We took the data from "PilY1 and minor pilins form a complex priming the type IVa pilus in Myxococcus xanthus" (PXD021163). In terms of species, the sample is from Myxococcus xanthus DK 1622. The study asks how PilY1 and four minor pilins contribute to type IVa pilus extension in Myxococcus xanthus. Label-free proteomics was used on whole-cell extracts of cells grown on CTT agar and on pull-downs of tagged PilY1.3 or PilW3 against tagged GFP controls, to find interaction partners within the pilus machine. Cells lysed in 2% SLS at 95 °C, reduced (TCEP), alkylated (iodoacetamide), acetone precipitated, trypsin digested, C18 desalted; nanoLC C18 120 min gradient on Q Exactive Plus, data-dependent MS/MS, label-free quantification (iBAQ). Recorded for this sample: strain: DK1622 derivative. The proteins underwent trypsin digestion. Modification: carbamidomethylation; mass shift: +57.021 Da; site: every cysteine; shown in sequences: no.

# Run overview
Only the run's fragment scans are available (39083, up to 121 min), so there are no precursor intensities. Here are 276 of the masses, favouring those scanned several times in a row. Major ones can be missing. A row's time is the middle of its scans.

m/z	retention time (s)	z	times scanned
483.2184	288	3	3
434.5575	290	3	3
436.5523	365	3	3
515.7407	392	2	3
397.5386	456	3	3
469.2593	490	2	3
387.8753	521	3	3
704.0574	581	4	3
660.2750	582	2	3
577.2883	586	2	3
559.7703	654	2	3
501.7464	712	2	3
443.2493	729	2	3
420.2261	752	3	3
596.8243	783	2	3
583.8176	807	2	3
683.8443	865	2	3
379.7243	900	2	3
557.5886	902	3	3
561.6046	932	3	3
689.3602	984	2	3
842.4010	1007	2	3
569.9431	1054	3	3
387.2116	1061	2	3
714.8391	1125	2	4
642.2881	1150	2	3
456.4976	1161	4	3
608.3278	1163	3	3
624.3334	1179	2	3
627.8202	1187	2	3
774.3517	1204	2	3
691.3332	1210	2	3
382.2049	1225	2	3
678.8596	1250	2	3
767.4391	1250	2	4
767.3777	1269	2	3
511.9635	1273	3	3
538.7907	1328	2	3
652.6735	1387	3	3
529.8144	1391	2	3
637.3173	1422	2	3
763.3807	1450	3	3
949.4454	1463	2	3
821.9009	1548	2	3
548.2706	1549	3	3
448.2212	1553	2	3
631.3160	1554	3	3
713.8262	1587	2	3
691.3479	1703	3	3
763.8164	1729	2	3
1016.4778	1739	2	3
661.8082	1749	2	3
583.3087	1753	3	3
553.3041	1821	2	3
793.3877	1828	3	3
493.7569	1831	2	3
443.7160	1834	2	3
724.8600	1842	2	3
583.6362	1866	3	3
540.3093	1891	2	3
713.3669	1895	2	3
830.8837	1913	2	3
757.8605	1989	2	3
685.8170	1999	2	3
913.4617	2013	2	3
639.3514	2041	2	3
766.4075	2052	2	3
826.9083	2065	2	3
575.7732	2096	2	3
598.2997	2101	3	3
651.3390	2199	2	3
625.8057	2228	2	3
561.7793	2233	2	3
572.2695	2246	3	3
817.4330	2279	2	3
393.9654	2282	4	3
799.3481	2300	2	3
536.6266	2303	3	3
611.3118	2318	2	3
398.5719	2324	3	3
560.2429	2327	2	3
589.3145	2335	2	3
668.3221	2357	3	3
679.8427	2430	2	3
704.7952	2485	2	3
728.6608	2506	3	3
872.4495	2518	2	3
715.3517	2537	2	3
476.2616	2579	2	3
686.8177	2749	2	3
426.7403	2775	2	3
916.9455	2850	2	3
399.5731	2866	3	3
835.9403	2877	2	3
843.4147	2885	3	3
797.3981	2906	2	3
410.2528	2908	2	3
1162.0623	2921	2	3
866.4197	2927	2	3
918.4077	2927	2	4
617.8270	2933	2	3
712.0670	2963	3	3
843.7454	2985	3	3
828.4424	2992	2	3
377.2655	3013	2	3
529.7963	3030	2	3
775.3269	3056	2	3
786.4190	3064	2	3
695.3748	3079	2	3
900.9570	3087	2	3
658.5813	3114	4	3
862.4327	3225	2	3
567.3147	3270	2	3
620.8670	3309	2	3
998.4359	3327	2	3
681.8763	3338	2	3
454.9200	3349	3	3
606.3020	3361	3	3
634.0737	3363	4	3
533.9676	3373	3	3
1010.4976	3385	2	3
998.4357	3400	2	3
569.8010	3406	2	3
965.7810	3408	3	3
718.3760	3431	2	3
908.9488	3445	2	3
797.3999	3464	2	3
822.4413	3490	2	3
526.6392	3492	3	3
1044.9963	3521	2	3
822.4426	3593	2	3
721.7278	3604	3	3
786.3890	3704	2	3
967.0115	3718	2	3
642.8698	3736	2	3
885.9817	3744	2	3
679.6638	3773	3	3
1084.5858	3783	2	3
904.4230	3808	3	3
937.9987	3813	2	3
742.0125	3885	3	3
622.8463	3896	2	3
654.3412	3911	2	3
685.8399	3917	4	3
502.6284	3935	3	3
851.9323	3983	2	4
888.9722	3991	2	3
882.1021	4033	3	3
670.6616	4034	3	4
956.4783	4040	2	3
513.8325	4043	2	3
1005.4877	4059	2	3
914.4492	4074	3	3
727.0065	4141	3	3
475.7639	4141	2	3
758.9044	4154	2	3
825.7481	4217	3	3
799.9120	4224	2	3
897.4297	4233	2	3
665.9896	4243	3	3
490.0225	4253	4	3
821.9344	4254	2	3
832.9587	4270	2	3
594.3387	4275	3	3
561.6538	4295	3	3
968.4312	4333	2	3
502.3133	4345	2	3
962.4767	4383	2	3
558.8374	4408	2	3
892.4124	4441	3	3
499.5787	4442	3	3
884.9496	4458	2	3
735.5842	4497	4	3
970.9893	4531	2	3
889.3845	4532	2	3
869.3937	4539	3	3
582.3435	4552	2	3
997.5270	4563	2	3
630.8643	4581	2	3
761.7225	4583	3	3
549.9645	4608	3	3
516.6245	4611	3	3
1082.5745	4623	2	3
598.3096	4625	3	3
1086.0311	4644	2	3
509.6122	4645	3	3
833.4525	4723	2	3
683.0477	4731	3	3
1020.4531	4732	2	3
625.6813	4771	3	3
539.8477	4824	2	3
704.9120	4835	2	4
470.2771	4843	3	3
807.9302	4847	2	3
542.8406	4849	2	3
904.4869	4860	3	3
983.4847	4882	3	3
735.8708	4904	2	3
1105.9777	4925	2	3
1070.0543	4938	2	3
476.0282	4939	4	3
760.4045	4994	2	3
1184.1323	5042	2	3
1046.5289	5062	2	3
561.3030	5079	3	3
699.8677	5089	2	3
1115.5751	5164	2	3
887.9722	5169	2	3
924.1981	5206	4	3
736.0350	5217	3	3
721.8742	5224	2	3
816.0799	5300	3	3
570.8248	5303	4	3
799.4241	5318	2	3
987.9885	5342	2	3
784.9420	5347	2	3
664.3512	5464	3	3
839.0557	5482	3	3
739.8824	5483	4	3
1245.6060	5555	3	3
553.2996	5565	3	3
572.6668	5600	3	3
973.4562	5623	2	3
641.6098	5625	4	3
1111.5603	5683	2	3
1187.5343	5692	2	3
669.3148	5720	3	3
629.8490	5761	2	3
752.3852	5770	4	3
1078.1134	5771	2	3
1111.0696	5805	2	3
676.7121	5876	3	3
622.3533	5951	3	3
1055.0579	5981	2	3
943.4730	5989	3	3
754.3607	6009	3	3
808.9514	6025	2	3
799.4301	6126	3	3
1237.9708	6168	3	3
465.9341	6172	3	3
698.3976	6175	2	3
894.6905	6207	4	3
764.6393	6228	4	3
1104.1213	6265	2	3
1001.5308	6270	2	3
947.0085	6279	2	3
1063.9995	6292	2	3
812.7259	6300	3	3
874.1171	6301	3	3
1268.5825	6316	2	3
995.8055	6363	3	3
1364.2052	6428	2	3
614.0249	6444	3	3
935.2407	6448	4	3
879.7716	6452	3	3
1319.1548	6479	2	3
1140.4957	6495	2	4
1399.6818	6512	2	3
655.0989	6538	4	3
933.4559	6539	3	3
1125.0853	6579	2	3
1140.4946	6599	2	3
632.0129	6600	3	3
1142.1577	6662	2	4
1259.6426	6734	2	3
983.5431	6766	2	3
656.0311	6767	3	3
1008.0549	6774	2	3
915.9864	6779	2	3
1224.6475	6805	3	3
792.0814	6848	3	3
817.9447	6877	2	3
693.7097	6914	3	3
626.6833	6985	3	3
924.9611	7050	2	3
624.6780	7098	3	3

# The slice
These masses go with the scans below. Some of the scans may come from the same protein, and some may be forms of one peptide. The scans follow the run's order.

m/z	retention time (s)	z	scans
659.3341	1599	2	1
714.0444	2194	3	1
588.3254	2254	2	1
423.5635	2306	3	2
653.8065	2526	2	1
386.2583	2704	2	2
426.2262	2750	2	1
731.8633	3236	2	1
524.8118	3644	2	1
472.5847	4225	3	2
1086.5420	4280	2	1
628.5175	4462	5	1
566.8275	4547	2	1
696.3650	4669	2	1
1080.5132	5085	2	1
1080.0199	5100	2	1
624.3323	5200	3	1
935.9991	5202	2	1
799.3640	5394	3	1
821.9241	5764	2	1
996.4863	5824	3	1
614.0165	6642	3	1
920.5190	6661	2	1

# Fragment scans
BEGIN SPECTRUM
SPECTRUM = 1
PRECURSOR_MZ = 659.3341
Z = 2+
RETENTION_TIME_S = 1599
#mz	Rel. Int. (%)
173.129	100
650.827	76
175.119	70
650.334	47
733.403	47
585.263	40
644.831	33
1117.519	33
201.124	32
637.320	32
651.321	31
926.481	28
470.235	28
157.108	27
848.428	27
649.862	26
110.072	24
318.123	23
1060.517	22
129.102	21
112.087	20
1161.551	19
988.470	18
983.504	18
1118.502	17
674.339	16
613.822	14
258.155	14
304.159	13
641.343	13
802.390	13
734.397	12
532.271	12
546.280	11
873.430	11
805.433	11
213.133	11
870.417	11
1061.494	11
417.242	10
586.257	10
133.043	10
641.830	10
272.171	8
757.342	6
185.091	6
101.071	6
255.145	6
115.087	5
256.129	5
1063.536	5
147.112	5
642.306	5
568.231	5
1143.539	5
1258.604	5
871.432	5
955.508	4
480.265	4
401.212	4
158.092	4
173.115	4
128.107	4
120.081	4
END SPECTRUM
Likeliest peptide: RTPDDTALICR [99%]
Matched peaks: y1+ +R at 175.119; y6+ at 733.403; y7+ +D at 848.428; y9+ +PD at 1060.517; y10+ +T at 1161.551; b2+ +RT at 258.155; b4+ +PD at 470.235; b5+ +D at 585.263; b7+ +TA at 757.342; b8+ +L at 870.417; b9+ +I at 983.504; b10+ +C at 1143.539; y1-H2O+ at 157.108; y1-NH3+ at 158.092; y2-NH3+ at 318.123; b5-NH3+ at 568.231; p-H2O++ at 650.334; p-NH3++ at 650.827; imm. R-NH3 at 112.087; imm. C(cam) at 133.043

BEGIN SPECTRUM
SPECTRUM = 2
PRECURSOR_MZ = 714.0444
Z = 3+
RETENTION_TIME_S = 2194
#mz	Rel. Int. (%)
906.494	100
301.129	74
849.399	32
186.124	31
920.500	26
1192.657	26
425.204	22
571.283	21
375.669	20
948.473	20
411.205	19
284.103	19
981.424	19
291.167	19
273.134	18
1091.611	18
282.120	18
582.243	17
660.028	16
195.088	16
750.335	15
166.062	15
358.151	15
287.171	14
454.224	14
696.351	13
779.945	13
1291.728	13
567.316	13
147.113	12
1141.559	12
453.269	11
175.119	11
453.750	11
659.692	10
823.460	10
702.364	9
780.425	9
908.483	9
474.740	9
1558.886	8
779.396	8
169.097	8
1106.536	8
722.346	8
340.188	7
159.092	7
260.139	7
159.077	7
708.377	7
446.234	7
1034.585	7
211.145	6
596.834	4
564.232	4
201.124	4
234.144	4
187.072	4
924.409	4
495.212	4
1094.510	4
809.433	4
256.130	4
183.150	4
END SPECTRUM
Likeliest peptide: YHGHSPAVVTGKPLELYGSK [99%]
Matched peaks: y1+ +K at 147.113; y2+ +S at 234.144; y3+ +G at 291.167; y4+ +Y at 454.224; y5+ +L at 567.316; y6+ +E at 696.351; y7+ +L at 809.433; y8+ +P at 906.494; y8++ at 453.750; y9+ +K at 1034.585; y10+ +G at 1091.611; y11+ +T at 1192.657; y11++ at 596.834; y12+ +V at 1291.728; y15+ +PAV at 1558.886; y15++ at 779.945; y16++ +S at 823.460; y18++ +GH at 920.500; y19+++ +H at 659.692; b2+ +YH at 301.129; b3+ +G at 358.151; b4+ +H at 495.212; b5+ +S at 582.243; b7+ +PA at 750.335; b7++ at 375.669; b8+ +V at 849.399; b8++ at 425.204; b9+ +V at 948.473; b9++ at 474.740; b11+ +TG at 1106.536; b5-H2O+ at 564.232; a2+ at 273.134; int. TG at 159.077; int. PA at 169.097; int. PL-CO at 183.150; int. GK at 186.124; int. HG at 195.088; int. VT at 201.124; int. PL at 211.145; int. SPA at 256.130; int. GHS at 282.120; int. TGK at 287.171; int. PLE at 340.188; int. PLEL at 453.269; y19+++ isotope at 660.028

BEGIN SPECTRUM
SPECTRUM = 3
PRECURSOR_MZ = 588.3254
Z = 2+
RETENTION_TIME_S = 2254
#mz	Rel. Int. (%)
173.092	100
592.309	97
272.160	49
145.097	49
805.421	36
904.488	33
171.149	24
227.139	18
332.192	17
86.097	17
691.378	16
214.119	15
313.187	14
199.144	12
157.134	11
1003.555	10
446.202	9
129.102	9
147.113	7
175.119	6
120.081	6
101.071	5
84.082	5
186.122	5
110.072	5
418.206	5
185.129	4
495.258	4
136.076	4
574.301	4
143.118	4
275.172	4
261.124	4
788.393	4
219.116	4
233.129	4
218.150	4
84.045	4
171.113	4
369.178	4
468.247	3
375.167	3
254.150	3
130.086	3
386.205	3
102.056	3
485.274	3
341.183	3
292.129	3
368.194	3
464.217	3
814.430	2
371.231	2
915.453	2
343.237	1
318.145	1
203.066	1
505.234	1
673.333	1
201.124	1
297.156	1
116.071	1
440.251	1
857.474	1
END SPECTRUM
Likeliest peptide: TAVVNVPYGGAK [99%]
Matched peaks: y1+ +K at 147.113; y2+ +A at 218.150; y3+ +G at 275.172; y4+ +G at 332.192; y5+ +Y at 495.258; y6+ +P at 592.309; y7+ +V at 691.378; y8+ +N at 805.421; y9+ +V at 904.488; y10+ +V at 1003.555; b2+ +TA at 173.092; b3+ +V at 272.160; b4+ +V at 371.231; b5+ +N at 485.274; y1-H2O+ at 129.102; y1-NH3+ at 130.086; y2-NH3+ at 201.124; y8-NH3+ at 788.393; b3-H2O+ at 254.150; b5-NH3+ at 468.247; a2+ at 145.097; a4+ at 343.237; int. AV-CO at 143.118; int. AV at 171.113; int. VV-CO at 171.149; int. VN-CO at 186.122; int. VV at 199.144; int. VN at 214.119; int. PY-CO at 233.129; int. PY at 261.124; int. VVN at 313.187; int. PYG at 318.145; int. PYGG at 375.167; int. PYGGA at 446.202; imm. K-NH3 at 84.082; imm. Y at 136.076

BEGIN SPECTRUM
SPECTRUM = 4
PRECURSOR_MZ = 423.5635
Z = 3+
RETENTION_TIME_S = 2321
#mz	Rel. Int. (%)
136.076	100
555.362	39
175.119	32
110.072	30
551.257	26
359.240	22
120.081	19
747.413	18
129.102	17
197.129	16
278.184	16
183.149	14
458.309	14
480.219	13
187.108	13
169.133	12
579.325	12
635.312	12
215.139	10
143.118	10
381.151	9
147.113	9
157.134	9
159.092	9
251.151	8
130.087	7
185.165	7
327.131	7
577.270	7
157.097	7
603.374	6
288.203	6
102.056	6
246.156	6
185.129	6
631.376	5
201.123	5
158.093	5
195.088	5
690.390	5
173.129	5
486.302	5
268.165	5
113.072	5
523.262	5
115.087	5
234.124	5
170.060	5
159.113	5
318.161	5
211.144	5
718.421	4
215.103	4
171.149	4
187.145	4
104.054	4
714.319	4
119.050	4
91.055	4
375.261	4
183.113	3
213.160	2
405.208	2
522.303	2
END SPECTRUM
Likeliest peptide: HGGEVAYPVALR [99%]
Matched peaks: y1+ +R at 175.119; y2+ +L at 288.203; y3+ +A at 359.240; y4+ +V at 458.309; y5+ +P at 555.362; y5++ at 278.184; y6+ +Y at 718.421; b2+ +HG at 195.088; b4+ +GE at 381.151; b5+ +V at 480.219; b6+ +A at 551.257; b7+ +Y at 714.319; y1-NH3+ at 158.093; a6+ at 523.262; int. AL-CO at 157.134; int. PV-CO at 169.133; int. AL at 185.129; int. PV at 197.129; int. PVA at 268.165; imm. E at 102.056; imm. H at 110.072; imm. Y at 136.076

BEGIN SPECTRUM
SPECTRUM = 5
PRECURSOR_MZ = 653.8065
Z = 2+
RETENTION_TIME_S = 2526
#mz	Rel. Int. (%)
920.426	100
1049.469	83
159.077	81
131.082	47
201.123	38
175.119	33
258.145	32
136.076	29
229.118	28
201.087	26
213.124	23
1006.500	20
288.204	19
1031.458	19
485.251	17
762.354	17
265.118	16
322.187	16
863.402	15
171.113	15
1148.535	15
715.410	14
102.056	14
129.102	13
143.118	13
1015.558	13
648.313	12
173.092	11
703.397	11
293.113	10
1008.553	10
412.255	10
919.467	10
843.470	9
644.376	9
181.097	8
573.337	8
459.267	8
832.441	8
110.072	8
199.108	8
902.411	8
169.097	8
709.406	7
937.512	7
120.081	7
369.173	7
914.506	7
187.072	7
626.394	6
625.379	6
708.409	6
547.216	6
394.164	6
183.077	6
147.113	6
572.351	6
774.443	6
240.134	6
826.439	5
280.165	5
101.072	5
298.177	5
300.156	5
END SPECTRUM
Likeliest peptide: SAVEGTNYYFR [99%]
Matched peaks: y1+ +R at 175.119; y2+ +F at 322.187; y3+ +Y at 485.251; y4+ +Y at 648.313; y5+ +N at 762.354; y6+ +T at 863.402; y7+ +G at 920.426; y8+ +E at 1049.469; y9+ +V at 1148.535; b2+ +SA at 159.077; b3+ +V at 258.145; y7-H2O+ at 902.411; y8-H2O+ at 1031.458; b3-H2O+ at 240.134; b4-H2O+ at 369.173; a2+ at 131.082; int. AV-CO at 143.118; int. AV at 171.113; int. EG at 187.072; int. VE-CO at 201.123; int. VE at 229.118; imm. E at 102.056; imm. F at 120.081; imm. Y at 136.076
Apparently also in the isolation window: EAVSSEMLAVNR, charge 2, m/z 653.33; its peaks: b2+ at 201.087; b3+ at 300.156; y4+ at 459.267; y5+ at 572.351; y8+ at 919.467; y9+ at 1006.500

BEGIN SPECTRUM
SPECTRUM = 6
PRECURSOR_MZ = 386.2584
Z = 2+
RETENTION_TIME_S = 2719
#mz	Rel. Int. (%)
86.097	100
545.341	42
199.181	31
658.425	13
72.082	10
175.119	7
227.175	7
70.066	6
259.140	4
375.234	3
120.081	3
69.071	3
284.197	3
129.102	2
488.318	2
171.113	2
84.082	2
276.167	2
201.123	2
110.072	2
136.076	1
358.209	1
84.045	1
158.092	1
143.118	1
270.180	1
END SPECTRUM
Likeliest peptide: ILGLVTR [50%]; or LLGIVTR [50%]
The sequence fits with Ile and with Leu.
Matched peaks (best match): y1+ +R at 175.119; y2+ +T at 276.167; y3+ +V at 375.234; y4+ +L at 488.318; y5+ +G at 545.341; y6+ +L at 658.425; b2+ +IL at 227.175; b3+ +G at 284.197; y1-NH3+ at 158.092; y2-NH3+ at 259.140; y3-NH3+ at 358.209; a2+ at 199.181; int. LG-CO at 143.118; int. LG at 171.113; int. VT at 201.123; int. GLV at 270.180; imm. V at 72.082; imm. L/I at 86.097

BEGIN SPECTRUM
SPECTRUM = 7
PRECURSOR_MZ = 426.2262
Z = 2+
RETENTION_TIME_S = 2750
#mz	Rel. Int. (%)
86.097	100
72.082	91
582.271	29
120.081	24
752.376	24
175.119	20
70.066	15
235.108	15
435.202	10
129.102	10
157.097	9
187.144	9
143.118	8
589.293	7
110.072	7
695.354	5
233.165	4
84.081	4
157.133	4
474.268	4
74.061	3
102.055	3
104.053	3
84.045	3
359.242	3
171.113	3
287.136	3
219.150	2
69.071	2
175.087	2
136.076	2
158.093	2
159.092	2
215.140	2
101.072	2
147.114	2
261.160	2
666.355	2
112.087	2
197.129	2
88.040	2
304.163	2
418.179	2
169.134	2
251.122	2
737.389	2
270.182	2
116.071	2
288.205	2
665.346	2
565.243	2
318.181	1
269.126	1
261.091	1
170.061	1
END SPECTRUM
Likeliest peptide: VGIFMER [99%]
Matched peaks: y1+ +R at 175.119; y2+ +E at 304.163; y3+ +M at 435.202; y4+ +F at 582.271; y5+ +I at 695.354; y6+ +G at 752.376; b2+ +VG at 157.097; b3+ +I at 270.182; y1-NH3+ at 158.093; y2-NH3+ at 287.136; y3-NH3+ at 418.179; y4-NH3+ at 565.243; a2+ at 129.102; int. GI-CO at 143.118; int. GI at 171.113; int. IF-CO at 233.165; int. ME at 261.091; int. IF at 261.160; int. GIF at 318.181; imm. V at 72.082; imm. E-H2O at 84.045; imm. L/I at 86.097; imm. E at 102.055; imm. M at 104.053; imm. R-NH3 at 112.087; imm. F at 120.081

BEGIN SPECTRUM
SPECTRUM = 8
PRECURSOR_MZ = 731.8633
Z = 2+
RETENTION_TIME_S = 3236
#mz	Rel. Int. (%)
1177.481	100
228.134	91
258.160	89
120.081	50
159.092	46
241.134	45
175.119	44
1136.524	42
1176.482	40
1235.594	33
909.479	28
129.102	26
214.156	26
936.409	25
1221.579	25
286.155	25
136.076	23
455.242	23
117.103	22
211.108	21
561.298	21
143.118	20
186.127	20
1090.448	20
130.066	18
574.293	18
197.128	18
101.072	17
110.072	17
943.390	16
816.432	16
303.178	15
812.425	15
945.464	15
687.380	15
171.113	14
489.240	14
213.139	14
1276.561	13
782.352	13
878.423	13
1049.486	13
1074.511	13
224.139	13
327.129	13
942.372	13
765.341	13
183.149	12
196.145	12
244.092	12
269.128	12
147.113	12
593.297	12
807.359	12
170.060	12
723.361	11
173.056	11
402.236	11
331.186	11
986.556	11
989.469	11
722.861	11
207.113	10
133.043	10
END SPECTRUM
Likeliest peptide: VQVSIEMDSGEIR [99%]
Matched peaks: y1+ +R at 175.119; y5+ at 561.298; y7+ +MD at 807.359; y8+ +E at 936.409; y9+ +I at 1049.486; y10+ +S at 1136.524; y11+ +V at 1235.594; b2+ +VQ at 228.134; b9+ at 989.469; b2-NH3+ at 211.108; p-H2O++ at 722.861; imm. Q at 101.072; p-H2O++ isotope at 723.361

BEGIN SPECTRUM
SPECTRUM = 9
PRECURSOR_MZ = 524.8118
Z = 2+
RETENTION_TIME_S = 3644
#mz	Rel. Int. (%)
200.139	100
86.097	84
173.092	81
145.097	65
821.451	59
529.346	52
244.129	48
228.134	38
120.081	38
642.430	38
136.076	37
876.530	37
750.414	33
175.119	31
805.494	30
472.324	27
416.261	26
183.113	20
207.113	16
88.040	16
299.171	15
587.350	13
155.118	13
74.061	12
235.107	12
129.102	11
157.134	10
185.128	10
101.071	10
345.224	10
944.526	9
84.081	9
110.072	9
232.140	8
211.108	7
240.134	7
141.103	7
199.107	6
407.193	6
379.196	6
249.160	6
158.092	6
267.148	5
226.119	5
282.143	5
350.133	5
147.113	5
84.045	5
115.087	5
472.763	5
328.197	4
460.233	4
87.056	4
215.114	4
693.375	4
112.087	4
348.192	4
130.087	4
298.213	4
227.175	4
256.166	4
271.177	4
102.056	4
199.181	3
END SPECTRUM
Likeliest peptide: TAAYILAIGR [99%]
Matched peaks: y1+ +R at 175.119; y2+ +G at 232.140; y3+ +I at 345.224; y4+ +A at 416.261; y5+ +L at 529.346; y6+ +I at 642.430; y7+ +Y at 805.494; y8+ +A at 876.530; b2+ +TA at 173.092; b3+ +A at 244.129; b4+ +Y at 407.193; y1-NH3+ at 158.092; y2-NH3+ at 215.114; y3-NH3+ at 328.197; b3-H2O+ at 226.119; a1+ at 74.061; a2+ at 145.097; a4+ at 379.196; int. LA-CO at 157.134; int. LA at 185.128; int. IL-CO at 199.181; int. AY-CO at 207.113; int. IL at 227.175; int. AY at 235.107; int. ILA at 298.213; int. AYI at 348.192; imm. L/I at 86.097; imm. R-NH3 at 112.087; imm. Y at 136.076
Apparently also in the isolation window: NLAYDALLR, charge 2, m/z 524.79; its peaks: b2+ at 228.134; b3+ at 299.171; y4+ at 472.324; y5+ at 587.350; y6+ at 750.414; y7+ at 821.451

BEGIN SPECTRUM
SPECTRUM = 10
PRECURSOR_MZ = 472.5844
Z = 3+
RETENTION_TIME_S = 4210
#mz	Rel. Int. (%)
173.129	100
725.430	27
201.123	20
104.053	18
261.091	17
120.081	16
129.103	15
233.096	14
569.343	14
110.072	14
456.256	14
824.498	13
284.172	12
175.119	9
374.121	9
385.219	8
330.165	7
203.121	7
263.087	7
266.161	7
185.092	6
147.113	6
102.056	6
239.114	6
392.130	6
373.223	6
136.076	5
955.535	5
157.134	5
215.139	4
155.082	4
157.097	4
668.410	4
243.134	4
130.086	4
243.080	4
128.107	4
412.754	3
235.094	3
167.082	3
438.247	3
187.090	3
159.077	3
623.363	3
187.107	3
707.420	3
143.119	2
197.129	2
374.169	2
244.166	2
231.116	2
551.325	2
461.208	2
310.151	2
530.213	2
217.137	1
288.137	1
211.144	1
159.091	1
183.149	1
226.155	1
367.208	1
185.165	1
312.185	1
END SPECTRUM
Likeliest peptide: SLEMMVGVLATHK [99%]
Matched peaks: y1+ +K at 147.113; y2+ +H at 284.172; y3+ +T at 385.219; y4+ +A at 456.256; y5+ +L at 569.343; y6+ +V at 668.410; y7+ +G at 725.430; y8+ +V at 824.498; y8++ at 412.754; y9+ +M at 955.535; b2+ +SL at 201.123; b3+ +E at 330.165; b4+ +M at 461.208; y1-H2O+ at 129.103; y1-NH3+ at 130.086; y2-H2O+ at 266.161; y3-H2O+ at 367.208; y4-H2O+ at 438.247; y5-H2O+ at 551.325; y7-H2O+ at 707.420; a2+ at 173.129; int. VG at 157.097; int. MV-CO at 203.121; int. LE-CO at 215.139; int. MV at 231.116; int. EM-CO at 233.096; int. MM-CO at 235.094; int. TH at 239.114; int. EM-H2O at 243.080; int. LE at 243.134; int. EM at 261.091; int. MM at 263.087; int. MVG at 288.137; int. ATH at 310.151; int. EMM-H2O at 374.121; int. EMM at 392.130; imm. E at 102.056; imm. M at 104.053; imm. H at 110.072

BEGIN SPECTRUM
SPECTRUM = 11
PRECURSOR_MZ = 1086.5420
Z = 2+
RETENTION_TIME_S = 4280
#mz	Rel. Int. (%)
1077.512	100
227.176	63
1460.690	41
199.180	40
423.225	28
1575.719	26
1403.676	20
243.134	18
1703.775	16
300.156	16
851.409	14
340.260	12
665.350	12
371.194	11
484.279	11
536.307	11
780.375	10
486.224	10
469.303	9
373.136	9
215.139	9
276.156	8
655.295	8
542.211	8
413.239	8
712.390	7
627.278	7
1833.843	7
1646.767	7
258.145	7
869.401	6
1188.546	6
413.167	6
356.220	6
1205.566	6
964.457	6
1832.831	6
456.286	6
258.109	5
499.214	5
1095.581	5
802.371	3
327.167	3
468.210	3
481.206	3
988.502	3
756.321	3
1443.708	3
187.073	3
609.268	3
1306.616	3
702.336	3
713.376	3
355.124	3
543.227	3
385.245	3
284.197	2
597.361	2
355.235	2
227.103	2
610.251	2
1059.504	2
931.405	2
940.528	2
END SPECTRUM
Likeliest peptide: LIIEGAN[+0.9840]GPTQPEADEIFEK [99%]
Matched peaks: y2+ +EK at 276.156; y3+ +F at 423.225; y4+ +I at 536.307; y5+ +E at 665.350; y6+ +D at 780.375; y7+ +A at 851.409; y9+ +PE at 1077.512; y10+ +Q at 1205.566; y11+ +T at 1306.616; y12+ +P at 1403.676; y12++ at 702.336; y13+ +G at 1460.690; y14+ +N[+0.9840] at 1575.719; y15+ +A at 1646.767; y16+ +G at 1703.775; y17+ +E at 1832.831; b2+ +LI at 227.176; b3+ +I at 340.260; b4+ +E at 469.303; b6+ +GA at 597.361; b7+ +N[+0.9840] at 712.390; b11+ at 1095.581; y2-H2O+ at 258.145; y9-H2O+ at 1059.504; y10-NH3+ at 1188.546; y18-H2O++ at 964.457; a2+ at 199.180; int. EG at 187.073; int. IE-CO at 215.139; int. PE at 227.103; int. IE at 243.134; int. EGA at 258.109; int. IEG at 300.156; int. PTQ at 327.167; int. IIE at 356.220; int. IEGA at 371.194; int. EGAN[+0.9840] at 373.136; int. PEAD at 413.167; int. IIEG at 413.239; int. PEADE at 542.211; int. PEADEI at 655.295; y17+ isotope at 1833.843

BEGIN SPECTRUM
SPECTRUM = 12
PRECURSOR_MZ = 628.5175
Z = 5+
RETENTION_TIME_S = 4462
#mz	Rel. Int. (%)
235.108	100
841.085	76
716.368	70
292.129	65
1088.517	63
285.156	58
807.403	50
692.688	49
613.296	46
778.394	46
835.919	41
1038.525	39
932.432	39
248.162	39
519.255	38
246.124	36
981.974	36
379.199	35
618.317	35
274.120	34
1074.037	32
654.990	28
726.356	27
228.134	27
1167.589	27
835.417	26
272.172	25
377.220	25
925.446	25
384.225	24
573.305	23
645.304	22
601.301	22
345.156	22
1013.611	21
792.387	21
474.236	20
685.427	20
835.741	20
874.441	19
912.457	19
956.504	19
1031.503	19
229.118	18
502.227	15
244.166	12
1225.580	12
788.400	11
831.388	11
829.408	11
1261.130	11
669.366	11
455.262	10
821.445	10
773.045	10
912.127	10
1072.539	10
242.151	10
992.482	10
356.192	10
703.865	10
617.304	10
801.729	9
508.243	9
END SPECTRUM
Likeliest peptide: YAGLNVTSWALLNREPQHGVTWHEMTK [99%]
Matched peaks: y2+ +TK at 248.162; y3+ +M at 379.199; y4+ +E at 508.243; y5+ +H at 645.304; y6+ +W at 831.388; y7+ +T at 932.432; y8+ +V at 1031.503; y9+ +G at 1088.517; y10+ +H at 1225.580; y10++ at 613.296; y15++ at 925.446; y15+++ at 617.304; y16++ +L at 981.974; y16+++ at 654.990; y17++ +L at 1038.525; y17+++ at 692.688; y18++ +A at 1074.037; y18+++ at 716.368; y19+++ +W at 778.394; y20+++ +S at 807.403; y21++ +T at 1261.130; y21+++ at 841.085; y23+++ +NV at 912.127; b2+ +YA at 235.108; b3+ +G at 292.129; b5+ +LN at 519.255; b6+ +V at 618.317; b9+ +TSW at 992.482; b3-H2O+ at 274.120; b5-NH3+ at 502.227; b6-NH3+ at 601.301; b8-H2O+ at 788.400; int. LN at 228.134; int. AGL at 242.151; int. GLN at 285.156; int. SWA at 345.156; int. AGLN at 356.192; int. GLNV at 384.225; int. VTSW at 474.236; y23+++ isotope at 912.457

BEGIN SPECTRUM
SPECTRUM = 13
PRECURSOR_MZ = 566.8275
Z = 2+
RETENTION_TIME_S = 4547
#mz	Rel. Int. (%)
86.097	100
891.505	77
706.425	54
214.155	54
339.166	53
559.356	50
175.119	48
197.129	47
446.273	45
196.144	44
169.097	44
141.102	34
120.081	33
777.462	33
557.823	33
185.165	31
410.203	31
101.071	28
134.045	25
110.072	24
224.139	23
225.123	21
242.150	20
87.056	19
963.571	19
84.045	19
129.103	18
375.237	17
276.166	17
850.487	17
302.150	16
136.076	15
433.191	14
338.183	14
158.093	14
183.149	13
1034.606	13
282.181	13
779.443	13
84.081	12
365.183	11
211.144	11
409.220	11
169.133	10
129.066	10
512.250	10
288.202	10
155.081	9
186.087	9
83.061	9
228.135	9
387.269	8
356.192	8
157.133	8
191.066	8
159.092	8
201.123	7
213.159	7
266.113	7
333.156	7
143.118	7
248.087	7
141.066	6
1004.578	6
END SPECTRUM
Likeliest peptide: QLNAFLASLR [99%]
Matched peaks: y1+ +R at 175.119; y2+ +L at 288.202; y3+ +S at 375.237; y4+ +A at 446.273; y5+ +L at 559.356; y6+ +F at 706.425; y7+ +A at 777.462; y8+ +N at 891.505; b2+ +QL at 242.150; b3+ +N at 356.192; y1-NH3+ at 158.093; b2-H2O+ at 224.139; b2-NH3+ at 225.123; b3-H2O+ at 338.183; b3-NH3+ at 339.166; b4-H2O+ at 409.220; b4-NH3+ at 410.203; a1+ at 101.071; a2+ at 214.155; p-H2O++ at 557.823; int. NA at 186.087; int. SL at 201.123; int. LN at 228.135; int. NAF at 333.156; imm. Q-NH3 at 84.045; imm. L/I at 86.097; imm. N at 87.056; imm. F at 120.081

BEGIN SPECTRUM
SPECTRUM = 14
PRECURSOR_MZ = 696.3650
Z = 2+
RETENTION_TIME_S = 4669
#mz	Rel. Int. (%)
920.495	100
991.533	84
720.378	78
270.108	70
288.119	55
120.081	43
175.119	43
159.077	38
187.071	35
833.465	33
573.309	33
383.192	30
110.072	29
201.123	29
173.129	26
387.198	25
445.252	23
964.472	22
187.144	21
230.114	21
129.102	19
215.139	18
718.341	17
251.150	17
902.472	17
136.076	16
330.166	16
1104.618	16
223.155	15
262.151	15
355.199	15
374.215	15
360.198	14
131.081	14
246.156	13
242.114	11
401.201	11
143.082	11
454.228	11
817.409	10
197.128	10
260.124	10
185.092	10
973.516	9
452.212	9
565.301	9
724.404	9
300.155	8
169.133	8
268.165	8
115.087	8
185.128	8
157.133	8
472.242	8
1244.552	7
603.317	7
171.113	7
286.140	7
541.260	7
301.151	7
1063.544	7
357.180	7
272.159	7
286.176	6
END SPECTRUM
Likeliest peptide: DATLASLFQAQAR [99%]
Matched peaks: y1+ +R at 175.119; y2+ +A at 246.156; y3+ +Q at 374.215; y4+ +A at 445.252; y5+ +Q at 573.309; y6+ +F at 720.378; y7+ +L at 833.465; y8+ +S at 920.495; y9+ +A at 991.533; y10+ +L at 1104.618; b2+ +DA at 187.071; b3+ +T at 288.119; b4+ +L at 401.201; b5+ +A at 472.242; y9-H2O+ at 973.516; b3-H2O+ at 270.108; b4-H2O+ at 383.192; b5-H2O+ at 454.228; b6-H2O+ at 541.260; a2+ at 159.077; a3+ at 260.124; int. LA-CO at 157.133; int. SL-CO at 173.129; int. LA at 185.128; int. TL-CO at 187.144; int. TL-H2O at 197.128; int. SL at 201.123; int. TL at 215.139; int. ATL-H2O at 268.165; int. LAS at 272.159; int. ATL at 286.176; imm. F at 120.081
Apparently also in the isolation window: SAAAAGIDALFTEVHEDPDR, charge 3, m/z 695.67; its peaks: b3+ at 230.114; b4+ at 301.151; y3+ at 387.198; y10+ at 1244.552

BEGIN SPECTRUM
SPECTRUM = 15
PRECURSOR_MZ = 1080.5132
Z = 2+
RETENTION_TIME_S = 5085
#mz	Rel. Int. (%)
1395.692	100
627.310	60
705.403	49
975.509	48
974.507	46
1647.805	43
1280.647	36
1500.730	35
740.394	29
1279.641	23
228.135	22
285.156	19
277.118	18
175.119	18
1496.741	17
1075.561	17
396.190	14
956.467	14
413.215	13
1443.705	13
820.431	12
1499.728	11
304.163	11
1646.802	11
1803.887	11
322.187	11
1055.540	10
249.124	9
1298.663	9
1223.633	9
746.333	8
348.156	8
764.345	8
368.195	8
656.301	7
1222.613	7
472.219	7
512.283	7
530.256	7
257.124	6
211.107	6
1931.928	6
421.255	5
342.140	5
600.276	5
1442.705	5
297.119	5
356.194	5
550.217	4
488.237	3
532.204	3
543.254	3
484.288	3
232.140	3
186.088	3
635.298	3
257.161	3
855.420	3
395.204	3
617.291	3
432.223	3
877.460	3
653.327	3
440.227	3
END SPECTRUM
Likeliest peptide: FEASDLTPGWVTDLPPEER as its M+1 isotope [90%]
Matched peaks: y1+ +R at 175.119; y2+ +E at 304.163; y4+ +PE at 530.256; y5+ +P at 627.310; y6+ +L at 740.394; y7+ +D at 855.420; y8+ +T at 956.467; y9+ +V at 1055.540; y12+ +PGW at 1395.692; y13+ +T at 1496.741; b2+ +FE at 277.118; b3+ +A at 348.156; b5+ +SD at 550.217; b7+ +LT at 764.345; b5-H2O+ at 532.204; b7-H2O+ at 746.333; a2+ at 249.124; int. PGWV at 440.227; int. PGWVTD at 656.301

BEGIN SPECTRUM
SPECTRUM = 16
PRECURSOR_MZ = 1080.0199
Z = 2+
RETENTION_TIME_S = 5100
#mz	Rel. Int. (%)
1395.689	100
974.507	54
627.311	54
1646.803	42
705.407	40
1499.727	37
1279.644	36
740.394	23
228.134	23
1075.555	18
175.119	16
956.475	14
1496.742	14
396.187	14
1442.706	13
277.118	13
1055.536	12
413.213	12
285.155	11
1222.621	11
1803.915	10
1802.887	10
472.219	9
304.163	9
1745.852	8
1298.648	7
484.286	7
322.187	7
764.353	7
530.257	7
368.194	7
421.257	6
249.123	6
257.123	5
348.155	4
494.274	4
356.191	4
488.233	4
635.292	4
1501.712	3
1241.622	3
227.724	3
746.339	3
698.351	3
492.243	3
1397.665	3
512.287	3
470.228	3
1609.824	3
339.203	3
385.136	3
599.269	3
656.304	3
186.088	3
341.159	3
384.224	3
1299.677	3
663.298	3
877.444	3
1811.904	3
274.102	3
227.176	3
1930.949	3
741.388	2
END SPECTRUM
Likeliest peptide: FEASDLTPGWVTDLPPEER [99%]
Matched peaks: y1+ +R at 175.119; y2+ +E at 304.163; y4+ +PE at 530.257; y5+ +P at 627.311; y6+ +L at 740.394; y8+ +TD at 956.475; y9+ +V at 1055.536; y10+ +W at 1241.622; y11+ +G at 1298.648; y12+ +P at 1395.689; y12++ at 698.351; y13+ +T at 1496.742; y14+ +L at 1609.824; y16+ +SD at 1811.904; b2+ +FE at 277.118; b3+ +A at 348.155; b6+ +SDL at 663.298; b7+ +T at 764.353; b7-H2O+ at 746.339; a2+ at 249.123; int. ASD at 274.102; int. PGW at 341.159; int. PGWVTD at 656.304

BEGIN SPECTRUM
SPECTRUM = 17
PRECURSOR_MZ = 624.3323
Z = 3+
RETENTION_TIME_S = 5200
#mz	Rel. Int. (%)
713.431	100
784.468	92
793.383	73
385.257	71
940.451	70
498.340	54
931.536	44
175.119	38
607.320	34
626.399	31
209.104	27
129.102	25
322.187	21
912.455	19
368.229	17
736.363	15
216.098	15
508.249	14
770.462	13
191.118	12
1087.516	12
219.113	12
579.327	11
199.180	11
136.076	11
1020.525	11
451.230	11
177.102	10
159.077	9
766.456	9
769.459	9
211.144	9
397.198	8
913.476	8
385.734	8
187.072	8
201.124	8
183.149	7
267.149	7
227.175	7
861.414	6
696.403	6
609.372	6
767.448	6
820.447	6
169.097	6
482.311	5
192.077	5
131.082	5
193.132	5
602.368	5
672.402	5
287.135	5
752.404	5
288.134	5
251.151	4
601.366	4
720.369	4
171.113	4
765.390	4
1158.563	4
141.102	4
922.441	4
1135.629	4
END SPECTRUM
Likeliest peptide: AHIEGVEGFFASQLPLR [99%]
Matched peaks: y1+ +R at 175.119; y3+ +PL at 385.257; y3++ at 193.132; y4+ +L at 498.340; y5+ +Q at 626.399; y6+ +S at 713.431; y7+ +A at 784.468; y8+ +F at 931.536; y10+ +GF at 1135.629; b2+ +AH at 209.104; b3+ +I at 322.187; b4+ +E at 451.230; b5+ +G at 508.249; b6+ +V at 607.320; b7+ +E at 736.363; b8+ +G at 793.383; b8++ at 397.198; b9+ +F at 940.451; b10+ +F at 1087.516; b11+ +A at 1158.563; y3-NH3+ at 368.229; y5-NH3+ at 609.372; y6-NH3+ at 696.403; y7-H2O+ at 766.456; y7-NH3+ at 767.448; b9-H2O+ at 922.441; a6+ at 579.327; a8+ at 765.390; a9+ at 912.455; int. AS-CO at 131.082; int. AS at 159.077; int. LP-CO at 183.149; int. EG at 187.072; int. FA-CO at 191.118; int. LP at 211.144; int. SQ at 216.098; int. FA at 219.113; int. HI at 251.151; int. ASQ at 287.135

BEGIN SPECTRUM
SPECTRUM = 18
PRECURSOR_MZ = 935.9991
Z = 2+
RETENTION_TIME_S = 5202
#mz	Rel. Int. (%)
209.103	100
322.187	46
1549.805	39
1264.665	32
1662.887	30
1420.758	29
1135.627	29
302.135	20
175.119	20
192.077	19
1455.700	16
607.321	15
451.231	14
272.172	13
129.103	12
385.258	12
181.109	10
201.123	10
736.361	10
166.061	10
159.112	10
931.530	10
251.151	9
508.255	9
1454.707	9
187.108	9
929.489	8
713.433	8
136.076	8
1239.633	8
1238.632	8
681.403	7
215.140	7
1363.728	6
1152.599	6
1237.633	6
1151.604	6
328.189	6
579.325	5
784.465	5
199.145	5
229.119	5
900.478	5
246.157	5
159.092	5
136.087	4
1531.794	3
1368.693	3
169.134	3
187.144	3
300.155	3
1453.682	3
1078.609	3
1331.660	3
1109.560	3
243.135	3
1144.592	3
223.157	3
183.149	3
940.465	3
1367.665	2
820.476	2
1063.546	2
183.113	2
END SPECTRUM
Same neutral mass as scan 17, at another charge and at about the same time. Recurring here: that scan's b7+, b9+, y1+, y3+, y6+, y7+, y8+ and y10+.
Likeliest peptide: AHIEGVEGFFASQLPLR [98%]
Matched peaks: y1+ +R at 175.119; y3+ +PL at 385.258; y6+ +SQL at 713.433; y7+ +A at 784.465; y8+ +F at 931.530; y9+ +F at 1078.609; y10+ +G at 1135.627; y11+ +E at 1264.665; y12+ +V at 1363.728; y13+ +G at 1420.758; y14+ +E at 1549.805; y15+ +I at 1662.887; y16++ +H at 900.478; b2+ +AH at 209.103; b3+ +I at 322.187; b4+ +E at 451.231; b5+ +G at 508.255; b6+ +V at 607.321; b7+ +E at 736.361; b9+ +GF at 940.465; y14-H2O+ at 1531.794; a2+ at 181.109; a6+ at 579.325; int. VE-CO at 201.123; int. IE-CO at 215.140; int. HI-CO at 223.157; int. VE at 229.119; int. IE at 243.135; int. HI at 251.151; int. IEG at 300.155

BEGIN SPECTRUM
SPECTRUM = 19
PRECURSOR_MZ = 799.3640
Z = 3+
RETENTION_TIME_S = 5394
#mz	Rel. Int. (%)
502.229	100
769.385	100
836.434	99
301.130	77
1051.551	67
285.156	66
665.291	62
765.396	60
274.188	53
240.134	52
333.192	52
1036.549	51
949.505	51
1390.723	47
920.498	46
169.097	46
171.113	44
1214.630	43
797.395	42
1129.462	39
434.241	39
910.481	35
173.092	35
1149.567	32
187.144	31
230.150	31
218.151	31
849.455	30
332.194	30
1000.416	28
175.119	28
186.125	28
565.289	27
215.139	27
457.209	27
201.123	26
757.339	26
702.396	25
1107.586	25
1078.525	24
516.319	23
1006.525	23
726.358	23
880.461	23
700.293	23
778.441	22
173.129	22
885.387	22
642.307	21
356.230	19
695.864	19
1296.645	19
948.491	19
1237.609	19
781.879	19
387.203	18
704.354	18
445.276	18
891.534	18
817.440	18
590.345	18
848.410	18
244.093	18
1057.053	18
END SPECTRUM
Likeliest peptide: YHPMLDQDECASLASLMTWK [99%]
Matched peaks: y2+ +WK at 333.192; y3+ +T at 434.241; y6+ +SLM at 765.396; y7+ +A at 836.434; y9+ +SL at 1036.549; y10+ +A at 1107.586; b2+ +YH at 301.130; b5+ +PML at 642.307; b6+ +D at 757.339; b7+ +Q at 885.387; b8+ +D at 1000.416; b9+ +E at 1129.462; int. PMLD at 457.209; int. PMLDQD at 700.293

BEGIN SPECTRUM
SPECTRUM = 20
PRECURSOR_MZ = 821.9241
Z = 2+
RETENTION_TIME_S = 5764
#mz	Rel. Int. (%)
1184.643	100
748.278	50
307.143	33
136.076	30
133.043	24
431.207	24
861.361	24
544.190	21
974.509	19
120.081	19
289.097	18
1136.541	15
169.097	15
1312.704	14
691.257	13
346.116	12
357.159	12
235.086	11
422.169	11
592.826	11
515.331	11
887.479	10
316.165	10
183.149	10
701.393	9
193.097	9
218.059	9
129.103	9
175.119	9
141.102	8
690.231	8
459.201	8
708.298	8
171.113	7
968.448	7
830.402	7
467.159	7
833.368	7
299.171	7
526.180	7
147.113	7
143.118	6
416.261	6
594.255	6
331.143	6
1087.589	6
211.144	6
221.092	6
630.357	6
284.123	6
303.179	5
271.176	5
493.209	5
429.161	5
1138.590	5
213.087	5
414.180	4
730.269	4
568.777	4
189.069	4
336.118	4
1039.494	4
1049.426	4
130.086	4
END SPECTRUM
Likeliest peptide: GLCGAPLSWADVLGAR [99%]
Matched peaks: y1+ +R at 175.119; y3+ +GA at 303.179; y4+ +L at 416.261; y5+ +V at 515.331; y6+ +D at 630.357; y7+ +A at 701.393; y8+ +W at 887.479; y9+ +S at 974.509; y10+ +L at 1087.589; y11+ +P at 1184.643; y11++ at 592.826; y13+ +GA at 1312.704; b2+ +GL at 171.113; b3+ +C at 331.143; b5+ +GA at 459.201; a2+ at 143.118; a5+ at 431.207; int. CGA at 289.097; imm. C(cam) at 133.043

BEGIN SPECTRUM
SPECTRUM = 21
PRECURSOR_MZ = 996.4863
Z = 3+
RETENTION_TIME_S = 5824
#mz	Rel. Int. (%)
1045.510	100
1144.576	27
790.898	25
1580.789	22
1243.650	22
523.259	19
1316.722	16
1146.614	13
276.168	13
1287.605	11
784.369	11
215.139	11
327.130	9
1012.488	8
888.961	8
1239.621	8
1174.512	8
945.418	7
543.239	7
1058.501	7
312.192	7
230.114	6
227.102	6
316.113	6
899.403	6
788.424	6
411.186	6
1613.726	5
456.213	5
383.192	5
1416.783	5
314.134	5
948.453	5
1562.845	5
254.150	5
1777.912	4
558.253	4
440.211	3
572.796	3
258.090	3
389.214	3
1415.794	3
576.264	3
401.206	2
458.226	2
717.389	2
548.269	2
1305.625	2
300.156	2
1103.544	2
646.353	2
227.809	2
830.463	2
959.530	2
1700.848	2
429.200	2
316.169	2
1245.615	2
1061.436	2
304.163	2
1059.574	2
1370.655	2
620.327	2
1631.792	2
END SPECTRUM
Likeliest peptide: SAAPESPNCFIIGEGTLVVPCAQALTER [90%]
Matched peaks: y2+ +ER at 304.163; y6+ at 717.389; y7+ +A at 788.424; y8+ +C at 948.453; y9+ +P at 1045.510; y9++ at 523.259; y10+ +V at 1144.576; y10++ at 572.796; y11+ +V at 1243.650; y16+ at 1700.848; b3+ +SAA at 230.114; b5+ +PE at 456.213; b6+ +S at 543.239; b10+ at 1061.436; b11+ +I at 1174.512; b12+ +I at 1287.605; y25-H2O++ at 1370.655; b16-H2O+ at 1613.726; int. TL at 215.139; int. PE at 227.102; int. PC at 258.090; int. IGE at 300.156; int. PES at 314.134; int. EGTL at 401.206; int. PESP at 411.186

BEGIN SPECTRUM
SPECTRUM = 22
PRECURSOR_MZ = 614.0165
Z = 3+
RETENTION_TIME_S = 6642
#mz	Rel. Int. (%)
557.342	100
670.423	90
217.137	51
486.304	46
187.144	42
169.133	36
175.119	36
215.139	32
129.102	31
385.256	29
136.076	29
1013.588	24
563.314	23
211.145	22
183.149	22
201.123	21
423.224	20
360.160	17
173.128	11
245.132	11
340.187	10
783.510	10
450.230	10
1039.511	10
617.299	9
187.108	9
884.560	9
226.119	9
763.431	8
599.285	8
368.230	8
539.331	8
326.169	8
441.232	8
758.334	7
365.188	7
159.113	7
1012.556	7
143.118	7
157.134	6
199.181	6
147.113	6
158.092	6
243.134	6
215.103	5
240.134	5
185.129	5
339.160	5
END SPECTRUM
Likeliest peptide: IMDVGTPIETLLATPLR [99%]
Matched peaks: y1+ +R at 175.119; y3+ +PL at 385.256; y4+ +T at 486.304; y5+ +A at 557.342; y6+ +L at 670.423; y7+ +L at 783.510; y8+ +T at 884.560; y9+ +E at 1013.588; b2+ +IM at 245.132; b3+ +D at 360.160; b6+ +VGT at 617.299; y1-NH3+ at 158.092; y3-NH3+ at 368.230; y5-H2O+ at 539.331; b6-H2O+ at 599.285; b10-H2O+ at 1039.511; a2+ at 217.137; int. LA-CO at 157.134; int. PI-CO at 183.149; int. LA at 185.129; int. DV-CO at 187.108; int. TL-CO at 187.144; int. PI at 211.145; int. DV at 215.103; int. TL at 215.139; int. IE at 243.134; int. PIE at 340.187; int. TPIE at 441.232

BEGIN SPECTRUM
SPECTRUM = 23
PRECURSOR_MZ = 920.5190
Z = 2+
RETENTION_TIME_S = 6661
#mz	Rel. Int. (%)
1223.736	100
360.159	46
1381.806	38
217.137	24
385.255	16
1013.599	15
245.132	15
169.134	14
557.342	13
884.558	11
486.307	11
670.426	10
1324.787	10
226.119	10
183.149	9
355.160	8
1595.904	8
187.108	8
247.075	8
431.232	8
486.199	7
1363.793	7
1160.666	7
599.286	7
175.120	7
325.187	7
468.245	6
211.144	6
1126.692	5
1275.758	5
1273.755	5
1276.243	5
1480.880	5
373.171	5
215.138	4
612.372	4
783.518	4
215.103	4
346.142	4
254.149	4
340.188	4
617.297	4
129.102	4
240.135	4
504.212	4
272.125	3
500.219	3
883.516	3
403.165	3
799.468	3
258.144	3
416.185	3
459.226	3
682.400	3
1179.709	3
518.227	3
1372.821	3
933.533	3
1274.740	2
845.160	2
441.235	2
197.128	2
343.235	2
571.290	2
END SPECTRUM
Same neutral mass as scan 22, in a different charge state and at about the same time. The peaks in common include scan 22's y1+, y3+, y4+, y5+, y6+, y7+, y8+ and y9+.
Likeliest peptide: IMDVGTPIETLLATPLR [99%]
Matched peaks: y1+ +R at 175.120; y3+ +PL at 385.255; y4+ +T at 486.307; y5+ +A at 557.342; y6+ +L at 670.426; y7+ +L at 783.518; y8+ +T at 884.558; y9+ +E at 1013.599; y10+ +I at 1126.692; y11+ +P at 1223.736; y11++ at 612.372; y12+ +T at 1324.787; y13+ +G at 1381.806; y14+ +V at 1480.880; y15+ +D at 1595.904; b2+ +IM at 245.132; b3+ +D at 360.159; b4+ +V at 459.226; b6+ +GT at 617.297; y13-H2O+ at 1363.793; y13-H2O++ at 682.400; b6-H2O+ at 599.286; a2+ at 217.137; a4+ at 431.232; int. PI-CO at 183.149; int. DV-CO at 187.108; int. TL-H2O at 197.128; int. PI at 211.144; int. DV at 215.103; int. TL at 215.138; int. VGT-H2O at 240.135; int. MD at 247.075; int. VGT at 258.144; int. DVG at 272.125; int. MDV at 346.142; int. DVGT at 373.171; int. MDVG at 403.165; int. TPIE at 441.235
Apparently also in the isolation window: EIPQVLGGLGISILSTSR, charge 2, m/z 920.53; its peaks: b3+ at 340.188; b4+ at 468.245; y9+ at 933.533; y12+ at 1160.666; y13+ at 1273.755; y14+ at 1372.821

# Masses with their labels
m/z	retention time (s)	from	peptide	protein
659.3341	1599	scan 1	RTPDDTALICR	Non-ribosomal peptide synthetase (Q1D8L0)
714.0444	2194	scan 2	YHGHSPAVVTGKPLELYGSK	gdhA
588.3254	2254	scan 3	TAVVNVPYGGAK	gdhA
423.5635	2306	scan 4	HGGEVAYPVALR	Non-ribosomal peptide synthetase (Q1D8L0)
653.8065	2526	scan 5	SAVEGTNYYFR	gdhA
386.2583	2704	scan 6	ILGLVTR (I or L uncertain)	Non-ribosomal peptide synthetase (Q1D8L0)
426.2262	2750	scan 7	VGIFMER	Non-ribosomal peptide synthetase (Q1D8L0)
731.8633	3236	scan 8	VQVSIEMDSGEIR	gdhA
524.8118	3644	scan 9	TAAYILAIGR	gdhA
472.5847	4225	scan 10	SLEMMVGVLATHK	Non-ribosomal peptide synthetase (Q1D8L0)
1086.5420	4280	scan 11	LIIEGAN[+0.9840]GPTQPEADEIFEK	gdhA
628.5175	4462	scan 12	YAGLNVTSWALLNREPQHGVTWHEMTK	Non-ribosomal peptide synthetase (Q1D8L0)
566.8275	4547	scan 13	QLNAFLASLR	Non-ribosomal peptide synthetase (Q1D8L0)
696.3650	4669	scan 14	DATLASLFQAQAR	Non-ribosomal peptide synthetase (Q1D8L0)
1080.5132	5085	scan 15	FEASDLTPGWVTDLPPEER as its M+1 isotope	Non-ribosomal peptide synthetase (Q1D8L0)
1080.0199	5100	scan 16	FEASDLTPGWVTDLPPEER	Non-ribosomal peptide synthetase (Q1D8L0)
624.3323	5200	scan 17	AHIEGVEGFFASQLPLR	Non-ribosomal peptide synthetase (Q1D8L0)
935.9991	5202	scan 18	AHIEGVEGFFASQLPLR	Non-ribosomal peptide synthetase (Q1D8L0)
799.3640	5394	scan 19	YHPMLDQDECASLASLMTWK	gdhA
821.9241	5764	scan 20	GLCGAPLSWADVLGAR	Non-ribosomal peptide synthetase (Q1D8L0)
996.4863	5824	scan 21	SAAPESPNCFIIGEGTLVVPCAQALTER	Non-ribosomal peptide synthetase (Q1D8L0)
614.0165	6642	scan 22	IMDVGTPIETLLATPLR	gdhA
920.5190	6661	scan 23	IMDVGTPIETLLATPLR	gdhA

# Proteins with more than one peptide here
- Scans 1, 4, 6, 7, 10, 12, 13, 14, 15, 16, 17, 18, 20 and 21: 12 peptides of Non-ribosomal peptide synthetase (MXAN_2796, Q1D8L0). These scans cover residues 2-29, 33-39, 105-131, 284-299, 361-379, 408-424, 470-481, 525-534, 568-591 and 622-641 of its 1555 residues.
- Scans 2, 3, 5, 8, 9, 11, 19, 22 and 23: 8 peptides of Glutamate dehydrogenase (gdhA, Q1D013). These scans cover residues 2-12, 17-33, 37-49, 71-102, 160-179, 306-325 and 390-399 of its 409 residues.